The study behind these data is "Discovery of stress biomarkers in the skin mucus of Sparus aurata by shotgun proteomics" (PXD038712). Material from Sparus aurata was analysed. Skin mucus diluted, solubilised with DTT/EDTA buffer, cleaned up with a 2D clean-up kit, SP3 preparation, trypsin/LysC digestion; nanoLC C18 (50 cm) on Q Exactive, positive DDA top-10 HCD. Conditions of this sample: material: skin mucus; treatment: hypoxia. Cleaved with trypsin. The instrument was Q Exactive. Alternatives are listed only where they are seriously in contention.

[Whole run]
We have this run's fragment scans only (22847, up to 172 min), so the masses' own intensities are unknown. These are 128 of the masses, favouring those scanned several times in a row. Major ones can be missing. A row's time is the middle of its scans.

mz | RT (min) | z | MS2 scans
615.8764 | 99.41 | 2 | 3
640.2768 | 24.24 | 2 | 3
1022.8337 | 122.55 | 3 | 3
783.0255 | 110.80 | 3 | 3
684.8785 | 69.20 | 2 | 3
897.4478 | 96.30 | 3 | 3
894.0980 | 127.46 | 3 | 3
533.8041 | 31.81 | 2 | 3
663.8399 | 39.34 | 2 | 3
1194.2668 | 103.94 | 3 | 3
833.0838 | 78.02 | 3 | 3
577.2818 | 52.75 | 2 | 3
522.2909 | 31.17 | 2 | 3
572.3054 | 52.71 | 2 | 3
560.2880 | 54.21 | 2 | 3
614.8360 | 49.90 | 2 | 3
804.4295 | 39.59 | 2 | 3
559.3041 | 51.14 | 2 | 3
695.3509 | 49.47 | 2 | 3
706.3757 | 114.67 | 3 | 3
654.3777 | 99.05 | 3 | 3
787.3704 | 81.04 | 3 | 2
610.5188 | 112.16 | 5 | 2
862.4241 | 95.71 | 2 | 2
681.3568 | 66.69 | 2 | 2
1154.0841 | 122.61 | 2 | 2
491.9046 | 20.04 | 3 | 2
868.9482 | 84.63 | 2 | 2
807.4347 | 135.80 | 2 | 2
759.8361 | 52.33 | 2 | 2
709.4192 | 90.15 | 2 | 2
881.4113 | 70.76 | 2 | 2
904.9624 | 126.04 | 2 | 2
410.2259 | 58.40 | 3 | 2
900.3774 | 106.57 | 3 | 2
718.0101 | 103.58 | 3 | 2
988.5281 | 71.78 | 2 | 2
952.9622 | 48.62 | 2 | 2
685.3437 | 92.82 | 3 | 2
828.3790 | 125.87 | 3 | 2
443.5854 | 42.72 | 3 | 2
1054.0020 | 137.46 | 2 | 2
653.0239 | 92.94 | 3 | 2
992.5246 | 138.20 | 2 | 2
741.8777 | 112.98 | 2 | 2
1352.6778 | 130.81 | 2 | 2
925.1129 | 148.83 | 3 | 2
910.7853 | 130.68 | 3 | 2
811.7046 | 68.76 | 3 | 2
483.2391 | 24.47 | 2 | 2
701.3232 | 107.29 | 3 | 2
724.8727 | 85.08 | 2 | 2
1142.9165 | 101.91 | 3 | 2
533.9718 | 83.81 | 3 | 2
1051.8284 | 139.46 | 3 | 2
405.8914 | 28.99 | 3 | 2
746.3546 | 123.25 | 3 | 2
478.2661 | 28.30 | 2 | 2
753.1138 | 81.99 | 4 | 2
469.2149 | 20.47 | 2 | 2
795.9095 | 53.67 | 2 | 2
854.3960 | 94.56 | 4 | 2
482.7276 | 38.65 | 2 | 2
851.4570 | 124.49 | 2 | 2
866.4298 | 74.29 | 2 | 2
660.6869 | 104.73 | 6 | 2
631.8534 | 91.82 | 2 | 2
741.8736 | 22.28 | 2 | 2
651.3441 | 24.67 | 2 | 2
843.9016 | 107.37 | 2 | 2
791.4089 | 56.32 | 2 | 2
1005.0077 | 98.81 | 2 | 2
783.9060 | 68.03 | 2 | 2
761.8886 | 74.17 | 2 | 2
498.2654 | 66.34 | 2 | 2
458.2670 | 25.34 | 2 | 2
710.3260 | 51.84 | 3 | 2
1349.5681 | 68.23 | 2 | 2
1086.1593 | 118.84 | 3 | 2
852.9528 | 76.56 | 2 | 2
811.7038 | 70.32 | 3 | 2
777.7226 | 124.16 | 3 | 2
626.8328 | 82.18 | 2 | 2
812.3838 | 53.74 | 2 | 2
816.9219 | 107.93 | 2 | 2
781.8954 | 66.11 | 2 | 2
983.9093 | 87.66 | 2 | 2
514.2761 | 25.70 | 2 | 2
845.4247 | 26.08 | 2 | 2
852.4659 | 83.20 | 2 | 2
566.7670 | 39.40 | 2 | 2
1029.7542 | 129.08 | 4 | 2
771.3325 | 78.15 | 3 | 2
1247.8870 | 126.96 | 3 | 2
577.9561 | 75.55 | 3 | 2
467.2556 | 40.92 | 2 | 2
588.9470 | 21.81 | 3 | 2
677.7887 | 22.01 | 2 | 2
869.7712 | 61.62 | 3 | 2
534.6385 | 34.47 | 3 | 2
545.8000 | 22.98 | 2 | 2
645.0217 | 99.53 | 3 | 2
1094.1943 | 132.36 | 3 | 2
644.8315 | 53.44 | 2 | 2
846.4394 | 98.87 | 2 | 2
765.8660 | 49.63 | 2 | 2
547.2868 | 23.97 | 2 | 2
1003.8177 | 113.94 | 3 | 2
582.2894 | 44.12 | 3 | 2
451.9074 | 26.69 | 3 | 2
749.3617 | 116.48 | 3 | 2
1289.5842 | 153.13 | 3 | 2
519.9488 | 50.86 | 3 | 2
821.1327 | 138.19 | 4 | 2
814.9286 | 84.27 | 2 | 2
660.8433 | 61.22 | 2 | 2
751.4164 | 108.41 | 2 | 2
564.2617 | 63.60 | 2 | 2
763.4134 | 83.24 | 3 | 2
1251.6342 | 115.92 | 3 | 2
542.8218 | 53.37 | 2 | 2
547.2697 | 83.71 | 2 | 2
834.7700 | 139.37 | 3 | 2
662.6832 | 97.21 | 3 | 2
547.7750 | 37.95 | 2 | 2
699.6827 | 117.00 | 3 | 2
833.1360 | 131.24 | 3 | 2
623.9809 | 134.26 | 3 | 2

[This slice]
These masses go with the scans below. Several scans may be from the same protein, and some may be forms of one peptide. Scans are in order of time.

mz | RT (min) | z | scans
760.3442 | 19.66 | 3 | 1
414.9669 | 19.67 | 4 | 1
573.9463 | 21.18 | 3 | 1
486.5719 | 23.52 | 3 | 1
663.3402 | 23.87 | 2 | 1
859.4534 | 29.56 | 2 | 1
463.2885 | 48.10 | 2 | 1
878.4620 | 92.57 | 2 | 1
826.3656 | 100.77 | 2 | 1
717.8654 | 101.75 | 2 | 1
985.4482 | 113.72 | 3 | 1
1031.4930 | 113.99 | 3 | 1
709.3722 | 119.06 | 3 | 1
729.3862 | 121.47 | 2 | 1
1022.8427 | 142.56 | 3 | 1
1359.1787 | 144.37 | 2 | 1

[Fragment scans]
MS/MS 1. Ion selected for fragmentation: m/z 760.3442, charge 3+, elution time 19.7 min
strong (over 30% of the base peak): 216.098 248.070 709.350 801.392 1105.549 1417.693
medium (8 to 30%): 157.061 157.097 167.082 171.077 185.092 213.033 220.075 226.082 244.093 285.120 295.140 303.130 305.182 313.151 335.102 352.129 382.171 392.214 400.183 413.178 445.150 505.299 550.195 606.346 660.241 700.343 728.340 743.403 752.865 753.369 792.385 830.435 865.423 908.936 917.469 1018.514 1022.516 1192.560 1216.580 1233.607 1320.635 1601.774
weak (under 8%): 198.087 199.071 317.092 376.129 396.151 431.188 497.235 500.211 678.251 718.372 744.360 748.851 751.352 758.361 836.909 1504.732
Peak labels: nothing assigned
ID: unassigned

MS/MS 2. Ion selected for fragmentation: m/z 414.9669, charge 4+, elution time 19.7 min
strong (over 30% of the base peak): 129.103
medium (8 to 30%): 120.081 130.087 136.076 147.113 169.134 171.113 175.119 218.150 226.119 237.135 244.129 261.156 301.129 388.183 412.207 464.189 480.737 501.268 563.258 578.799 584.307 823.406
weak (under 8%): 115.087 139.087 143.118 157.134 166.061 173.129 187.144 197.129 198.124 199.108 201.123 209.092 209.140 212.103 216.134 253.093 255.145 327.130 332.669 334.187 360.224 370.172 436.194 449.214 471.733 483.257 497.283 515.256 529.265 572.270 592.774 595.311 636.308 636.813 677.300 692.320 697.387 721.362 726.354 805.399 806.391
Peak labels: 147.11 [y1 +K], 261.16 [y2 +N], 360.22 [y3 +V], 497.28 [y4 +H], 726.35 [y6 +ND], 823.41 [y7 +P], 412.21 [y7^2+], 480.74 [y8^2+ +H], 578.80 [y10^2+ +PV], 636.31 [y11^2+ +D], 515.26 [y14^3+ +GSK], 171.11 [b2 +LG], 501.27 [b5 +SKD], 697.39 [b7 +PV], 129.10 [y1-18], 130.09 [y1-17], 244.13 [y2-17], 805.40 [y7-18], 471.73 [y8-18^2+], 483.26 [b5-18], 572.27 [b11-17^2+], 143.12 [a2], 327.13 [int(PND)], 334.19 [int(PVH)], 388.18 [int(GSKD)], 449.21 [int(DPVH)], 464.19 [int(HPND)], 563.26 [int(PNDHV)], 677.30 [int(PNDHVN)], 636.81 [y11^2+ 13C]
ID: LGSKDPVHPNDHVNK, probability 99%
From: Fumarate hydratase, mitochondrial (FH, A0A671VNF3)

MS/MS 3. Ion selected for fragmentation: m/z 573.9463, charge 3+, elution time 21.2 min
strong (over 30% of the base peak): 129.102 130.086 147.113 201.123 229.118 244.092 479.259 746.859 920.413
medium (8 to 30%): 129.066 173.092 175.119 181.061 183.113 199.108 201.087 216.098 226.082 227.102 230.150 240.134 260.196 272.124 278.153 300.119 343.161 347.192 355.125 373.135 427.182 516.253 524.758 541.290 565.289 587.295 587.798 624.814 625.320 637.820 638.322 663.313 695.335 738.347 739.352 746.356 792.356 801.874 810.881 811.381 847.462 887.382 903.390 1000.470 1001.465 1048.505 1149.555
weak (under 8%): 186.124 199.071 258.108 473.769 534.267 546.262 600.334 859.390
Peak labels: 147.11 [y1 +K], 278.15 [y2 +M], 534.27 [y4 +QQ], 663.31 [y5 +E], 792.36 [y6 +E], 920.41 [y7 +Q], 1048.51 [y8 +K], 524.76 [y8^2+], 1149.56 [y9 +T], 624.81 [y10^2+ +V], 746.36 [y12^2+ +NE], 810.88 [y13^2+ +E], 229.12 [b2 +VE], 343.16 [b3 +N], 129.10 [y1-18], 130.09 [y1-17], 903.39 [y7-17], 801.87 [y13-18^2+], 201.12 [a2], 216.10 [int(EN-28)], 226.08 [int(EN-18)], 230.15 [int(TK)], 244.09 [int(EN)], 258.11 [int(QE)], 355.13 [int(ENE-18)], 373.14 [int(ENE)], 746.86 [y12^2+ 13C]
ID: VENEVTKQEEQQMK, probability 99%
From: Crystallin beta-gamma domain containing 1a (crybg1a, A0A671W128)

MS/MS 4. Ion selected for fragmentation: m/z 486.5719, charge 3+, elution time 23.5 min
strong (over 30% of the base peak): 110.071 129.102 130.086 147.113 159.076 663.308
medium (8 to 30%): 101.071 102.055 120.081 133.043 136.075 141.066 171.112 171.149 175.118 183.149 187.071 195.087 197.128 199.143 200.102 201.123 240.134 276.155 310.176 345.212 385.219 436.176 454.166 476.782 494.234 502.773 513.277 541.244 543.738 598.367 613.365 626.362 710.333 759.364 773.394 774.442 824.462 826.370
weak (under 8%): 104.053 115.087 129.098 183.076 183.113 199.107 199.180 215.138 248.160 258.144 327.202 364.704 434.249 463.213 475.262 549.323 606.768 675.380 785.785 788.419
Peak labels: 147.11 [y1 +K], 502.77 [y8^2+], 195.09 [b2 +HG], 454.17 [b5 +GSD], 436.18 [b8^2+ +TRC[+57.0215]], 541.24 [b10^2+ +PL], 606.77 [b11^2+ +M], 129.10 [y1-18], 130.09 [y1-17], 104.05 [immonium M], 110.07 [immonium H], 133.04 [immonium C(cam)]
ID: HGGSDTRC[+57.0215]PLMVK, probability 99%
From: Transthyretin (Q9PTT3)

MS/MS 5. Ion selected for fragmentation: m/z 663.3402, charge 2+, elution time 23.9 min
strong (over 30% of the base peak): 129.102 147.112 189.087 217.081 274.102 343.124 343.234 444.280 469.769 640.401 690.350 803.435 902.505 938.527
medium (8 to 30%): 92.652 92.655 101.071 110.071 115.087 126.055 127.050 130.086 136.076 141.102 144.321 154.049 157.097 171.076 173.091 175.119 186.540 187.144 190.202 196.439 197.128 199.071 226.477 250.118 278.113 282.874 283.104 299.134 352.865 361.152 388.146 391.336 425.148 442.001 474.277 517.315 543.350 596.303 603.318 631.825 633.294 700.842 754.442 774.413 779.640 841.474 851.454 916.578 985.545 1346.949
Peak labels: 147.11 [y1 +K], 343.23 [y3 +PV], 444.28 [y4 +T], 543.35 [y5 +V], 640.40 [y6 +P], 754.44 [y7 +N], 841.47 [y8 +S], 938.53 [y9 +P], 469.77 [y9^2+], 217.08 [b2 +SE], 274.10 [b3 +G], 388.15 [b4 +N], 129.10 [y1-18], 130.09 [y1-17], 199.07 [b2-18], 189.09 [a2], 197.13 [int(PV)], 299.13 [int(NPS)], 596.30 [int(PSNPVT)]
ID: SEGNPSNPVTPVK, probability 75%

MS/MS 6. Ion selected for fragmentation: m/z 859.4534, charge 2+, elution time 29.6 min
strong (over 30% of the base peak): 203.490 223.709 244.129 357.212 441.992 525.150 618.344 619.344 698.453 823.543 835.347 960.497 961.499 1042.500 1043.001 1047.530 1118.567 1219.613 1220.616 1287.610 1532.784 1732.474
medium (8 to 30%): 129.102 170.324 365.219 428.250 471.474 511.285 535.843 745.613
Peak labels: 618.34 [y6], 960.50 [y10], 1047.53 [y11 +S], 1118.57 [y12 +A], 1219.61 [y13 +T], 357.21 [b4], 428.25 [b5 +A], 129.10 [y1-18], 244.13 [int(ATA)], 961.50 [y10 13C], 1220.62 [y13 13C]
ID: LATAAATASPSASPSSTVK, probability 90%
From: Zgc:100829 (zgc:100829, A0A671V0J7)

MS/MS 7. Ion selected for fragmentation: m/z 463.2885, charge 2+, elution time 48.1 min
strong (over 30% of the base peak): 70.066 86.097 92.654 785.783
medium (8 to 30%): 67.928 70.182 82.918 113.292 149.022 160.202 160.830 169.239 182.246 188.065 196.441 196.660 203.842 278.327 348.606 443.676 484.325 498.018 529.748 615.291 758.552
Peak labels: 484.33 [y4], 70.07 [immonium P], 86.10 [immonium L/I]
ID: RERPVLR, probability 60%
From: Gamma-tubulin complex component 6 (TUBGCP6, A0A671YPK5), if the peptide is right

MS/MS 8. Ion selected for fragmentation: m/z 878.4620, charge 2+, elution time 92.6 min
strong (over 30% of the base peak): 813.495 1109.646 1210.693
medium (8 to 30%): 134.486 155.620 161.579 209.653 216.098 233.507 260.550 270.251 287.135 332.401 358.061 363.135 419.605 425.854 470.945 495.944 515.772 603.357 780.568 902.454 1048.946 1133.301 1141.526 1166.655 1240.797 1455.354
Peak labels: 603.36 [y5], 813.50 [y7 +PI], 1109.65 [y10 +PAQ], 1210.69 [y11 +T], 216.10 [b2 +TN], 287.14 [b3 +A]
ID: TNAC[+57.0215]VTPAQPIPAFIR, probability 90%
From: Arsenite methyltransferase (AS3MT, A0A671TYC6)

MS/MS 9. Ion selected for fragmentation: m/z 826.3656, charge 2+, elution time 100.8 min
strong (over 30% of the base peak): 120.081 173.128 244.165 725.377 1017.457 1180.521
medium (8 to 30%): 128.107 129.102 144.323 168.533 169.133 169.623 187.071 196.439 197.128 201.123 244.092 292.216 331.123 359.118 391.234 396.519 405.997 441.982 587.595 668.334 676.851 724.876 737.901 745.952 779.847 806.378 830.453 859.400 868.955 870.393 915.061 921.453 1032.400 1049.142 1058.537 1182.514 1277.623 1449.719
Peak labels: 668.33 [y6], 870.39 [y8 +SD], 1017.46 [y9 +F], 1180.52 [y10 +Y], 359.12 [b4], 331.12 [a4], 244.09 [int(GGE)], 120.08 [immonium F]
ID: DGGELYFSDVYSSGR, probability 90%
From: Arsenite methyltransferase (AS3MT, A0A671TYC6)

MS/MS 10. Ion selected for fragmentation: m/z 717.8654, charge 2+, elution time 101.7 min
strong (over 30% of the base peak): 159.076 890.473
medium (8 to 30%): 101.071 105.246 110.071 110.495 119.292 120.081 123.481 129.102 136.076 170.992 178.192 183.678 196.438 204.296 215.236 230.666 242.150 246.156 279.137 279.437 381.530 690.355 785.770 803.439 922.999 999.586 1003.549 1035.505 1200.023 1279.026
Peak labels: 690.36 [y5], 803.44 [y6 +L], 890.47 [y7 +S], 1003.55 [y8 +I], 159.08 [b2 +TG]
ID: TGADSISLLELC[+57.0215]R, probability 90%
From: RAD21 cohesin complex component a (RAD21, A0A671X6B4)

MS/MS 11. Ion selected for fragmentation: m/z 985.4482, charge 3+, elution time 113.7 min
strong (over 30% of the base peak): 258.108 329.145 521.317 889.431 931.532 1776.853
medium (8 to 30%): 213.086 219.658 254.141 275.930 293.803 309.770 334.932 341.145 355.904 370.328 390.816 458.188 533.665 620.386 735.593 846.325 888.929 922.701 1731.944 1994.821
Peak labels: 521.32 [y4], 620.39 [y5 +V], 931.53 [y8 +PDV], 1776.85 [y15], 888.93 [y15^2+], 258.11 [b3 +DAA], 329.15 [b4 +A], 458.19 [b5 +E], 213.09 [int(DP)], 341.15 [int(PQD)]
ID: DAAAEYDELAEPQDFQDDPDVVAFRK, probability 90%
From: Dynactin subunit 4 (DCTN4, A0A671U0D3)

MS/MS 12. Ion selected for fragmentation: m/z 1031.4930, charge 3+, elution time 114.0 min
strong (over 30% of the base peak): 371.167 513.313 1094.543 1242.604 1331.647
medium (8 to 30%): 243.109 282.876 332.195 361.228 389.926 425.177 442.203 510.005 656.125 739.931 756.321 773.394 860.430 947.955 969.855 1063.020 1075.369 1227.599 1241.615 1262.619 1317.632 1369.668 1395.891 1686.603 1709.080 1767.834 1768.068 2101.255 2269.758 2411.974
Peak labels: 513.31 [y4], 773.39 [y6 +ME], 860.43 [y7 +S], 1094.54 [y9 +PH], 1241.62 [y10 +F], 1369.67 [y11 +Q], 947.96 [y16^2+], 243.11 [b3 +AGN], 371.17 [b4 +Q], 442.20 [b5 +A], 756.32 [b8 +QAD], 1317.63 [y23-17^2+], 425.18 [b5-17]
ID: AGNQAQADITLDEGPLEQFPHSMEPQLR, probability 90%
From: Ribosome assembly factor mrt4 (MRTO4, A0A671W5E1)

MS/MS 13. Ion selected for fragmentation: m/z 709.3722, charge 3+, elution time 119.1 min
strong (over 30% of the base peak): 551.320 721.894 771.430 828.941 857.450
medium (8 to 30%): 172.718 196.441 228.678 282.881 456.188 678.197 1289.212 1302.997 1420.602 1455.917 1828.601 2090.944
Peak labels: 721.89 [y13^2+], 771.43 [y14^2+ +V], 828.94 [y15^2+ +D], 857.45 [y16^2+ +G]
ID: [-17.0265]-QTTVGDVNIDRPGIFNIAGR, probability 60%
From: Diazepam binding inhibitor, acyl-CoA binding protein (LOC115576979, A0A671YYQ8), if the peptide is right

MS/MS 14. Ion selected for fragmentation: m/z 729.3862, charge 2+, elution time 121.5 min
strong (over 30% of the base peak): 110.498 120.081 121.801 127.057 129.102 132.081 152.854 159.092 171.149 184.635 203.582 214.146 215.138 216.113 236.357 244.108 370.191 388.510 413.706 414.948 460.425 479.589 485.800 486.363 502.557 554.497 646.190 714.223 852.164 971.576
Peak labels: 486.36 [y4], 971.58 [y8], 244.11 [b2 +GW], 129.10 [y1-18], 714.22 [b6-17], 216.11 [a2], 159.09 [immonium W]
ID: GWNEEDLQLLIK, probability 90%
From: DnaJ homolog subfamily C member 2 (DNAJC2, A0A671YCL6)

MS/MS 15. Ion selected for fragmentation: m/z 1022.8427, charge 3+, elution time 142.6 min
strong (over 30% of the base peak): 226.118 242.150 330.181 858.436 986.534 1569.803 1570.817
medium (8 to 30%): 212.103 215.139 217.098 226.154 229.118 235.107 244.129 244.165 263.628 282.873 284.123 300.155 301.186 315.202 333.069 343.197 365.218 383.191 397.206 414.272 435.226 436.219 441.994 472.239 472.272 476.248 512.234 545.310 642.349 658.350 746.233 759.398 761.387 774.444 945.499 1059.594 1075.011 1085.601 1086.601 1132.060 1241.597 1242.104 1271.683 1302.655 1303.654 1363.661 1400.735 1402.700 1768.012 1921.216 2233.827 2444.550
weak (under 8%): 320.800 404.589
Peak labels: 244.17 [y2 +PK], 301.19 [y3 +G], 414.27 [y4 +L], 545.31 [y5 +M], 761.39 [y7 +SE], 858.44 [y8 +P], 986.53 [y9 +K], 1085.60 [y10 +V], 1271.68 [y11 +W], 1075.01 [y18^2+], 1241.60 [y21^2+ +GYL], 244.13 [b3 +ATA], 343.20 [b4 +V], 472.24 [b5 +E], 642.35 [b7 +LG], 226.15 [y2-18], 226.12 [b3-18], 315.20 [a4], 300.16 [int(AVE)], 435.23 [int(GYLT)], 1086.60 [y10 13C]
ID: ATAVELGYLTEEQFDQWVKPSEMLGPK, probability 99%
From: Fumarate hydratase, mitochondrial (FH, A0A671VNF3)
Further peaks fit a co-eluting peptide: FSLQPAVEDISVTWDLPK, 2+, precursor 1023.03. Ions: 235.11 [b2], 472.27 [y4], 476.25 [b4], 658.35 [y5], 759.40 [y6], 945.50 [y8], 1302.66 [y11], 1569.80 [y14]

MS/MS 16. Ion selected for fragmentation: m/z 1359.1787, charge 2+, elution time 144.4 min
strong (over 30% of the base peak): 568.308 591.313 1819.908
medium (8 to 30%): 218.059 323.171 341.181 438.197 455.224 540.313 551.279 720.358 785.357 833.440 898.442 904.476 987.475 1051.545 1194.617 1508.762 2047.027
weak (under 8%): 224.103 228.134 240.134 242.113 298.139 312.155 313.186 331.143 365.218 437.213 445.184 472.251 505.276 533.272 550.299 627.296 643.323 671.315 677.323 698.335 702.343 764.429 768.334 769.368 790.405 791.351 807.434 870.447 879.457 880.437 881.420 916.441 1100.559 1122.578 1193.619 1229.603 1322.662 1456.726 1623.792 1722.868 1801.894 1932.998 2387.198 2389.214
Peak labels: 365.22 [y3 +AFK], 591.31 [y5 +PE], 720.36 [y6 +E], 833.44 [y7 +L], 904.48 [y8 +A], 1051.55 [y9 +F], 1122.58 [y10 +A], 1193.62 [y11 +A], 1322.66 [y12 +E], 1508.76 [y14 +SV], 1623.79 [y15 +D], 1722.87 [y16 +V], 1819.91 [y17 +P], 1933.00 [y18 +I], 2047.03 [y19 +N], 2387.20 [y23], 218.06 [b2 +GC[+57.0215]], 331.14 [b3 +I], 671.32 [b7], 785.36 [b8 +N], 898.44 [b9 +I], 702.34 [y6-18], 1801.89 [y17-18], 768.33 [b8-17], 880.44 [b9-18], 881.42 [b9-17], 643.32 [a7], 870.45 [a9], 224.10 [int(PGS-18)], 228.13 [int(NI)], 242.11 [int(PGS)], 298.14 [int(PEA)], 312.16 [int(PVD)], 341.18 [int(PGSV)], 455.22 [int(PGSVN)], 568.31 [int(PGSVNI)], 627.30 [int(PVDSVE)], 1194.62 [y11 13C]
ID: GC[+57.0215]IPGSVNIPVDSVEAAFALEPEAFK, probability 99%
From: Thiosulfate sulfurtransferase like domain containing 1 (tstd1, A0A671WG43)

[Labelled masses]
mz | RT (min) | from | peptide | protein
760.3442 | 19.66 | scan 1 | unknown | -
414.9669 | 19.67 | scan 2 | LGSKDPVHPNDHVNK | Fumarate hydratase, mitochondrial (A0A671VNF3)
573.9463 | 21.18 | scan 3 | VENEVTKQEEQQMK | crybg1a
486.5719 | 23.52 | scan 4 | HGGSDTRC[+57.0215]PLMVK | Transthyretin (Q9PTT3)
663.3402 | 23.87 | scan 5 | SEGNPSNPVTPVK (uncertain) | -
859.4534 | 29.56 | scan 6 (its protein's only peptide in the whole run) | LATAAATASPSASPSSTVK | Zgc:100829 (A0A671V0J7) (rests on one peptide)
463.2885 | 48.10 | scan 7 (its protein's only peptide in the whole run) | RERPVLR (uncertain) | TUBGCP6, if the peptide is right (rests on one peptide)
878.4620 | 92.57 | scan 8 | TNAC[+57.0215]VTPAQPIPAFIR | AS3MT
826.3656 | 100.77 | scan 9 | DGGELYFSDVYSSGR | AS3MT
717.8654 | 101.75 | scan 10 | TGADSISLLELC[+57.0215]R | RAD21
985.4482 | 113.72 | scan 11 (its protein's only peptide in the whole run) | DAAAEYDELAEPQDFQDDPDVVAFRK | DCTN4 (rests on one peptide)
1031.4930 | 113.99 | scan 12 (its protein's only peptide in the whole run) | AGNQAQADITLDEGPLEQFPHSMEPQLR | MRTO4 (rests on one peptide)
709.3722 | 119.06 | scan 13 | [-17.0265]-QTTVGDVNIDRPGIFNIAGR (uncertain) | Diazepam binding inhibitor, acyl-CoA binding protein (A0A671YYQ8), if the peptide is right
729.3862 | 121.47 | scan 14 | GWNEEDLQLLIK | DNAJC2
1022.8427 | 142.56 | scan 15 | ATAVELGYLTEEQFDQWVKPSEMLGPK | Fumarate hydratase, mitochondrial (A0A671VNF3)
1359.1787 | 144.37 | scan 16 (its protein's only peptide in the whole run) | GC[+57.0215]IPGSVNIPVDSVEAAFALEPEAFK | tstd1 (rests on one peptide)

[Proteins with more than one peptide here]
- Scans 2 and 15: 2 peptides of Fumarate hydratase, mitochondrial (FH, A0A671VNF3). These scans cover residues 158-172 and 473-499 of its 499 residues.
- Scans 8 and 9: 2 peptides of Arsenite methyltransferase (AS3MT, A0A671TYC6). These scans cover residues 37-52 and 185-199 of its 376 residues.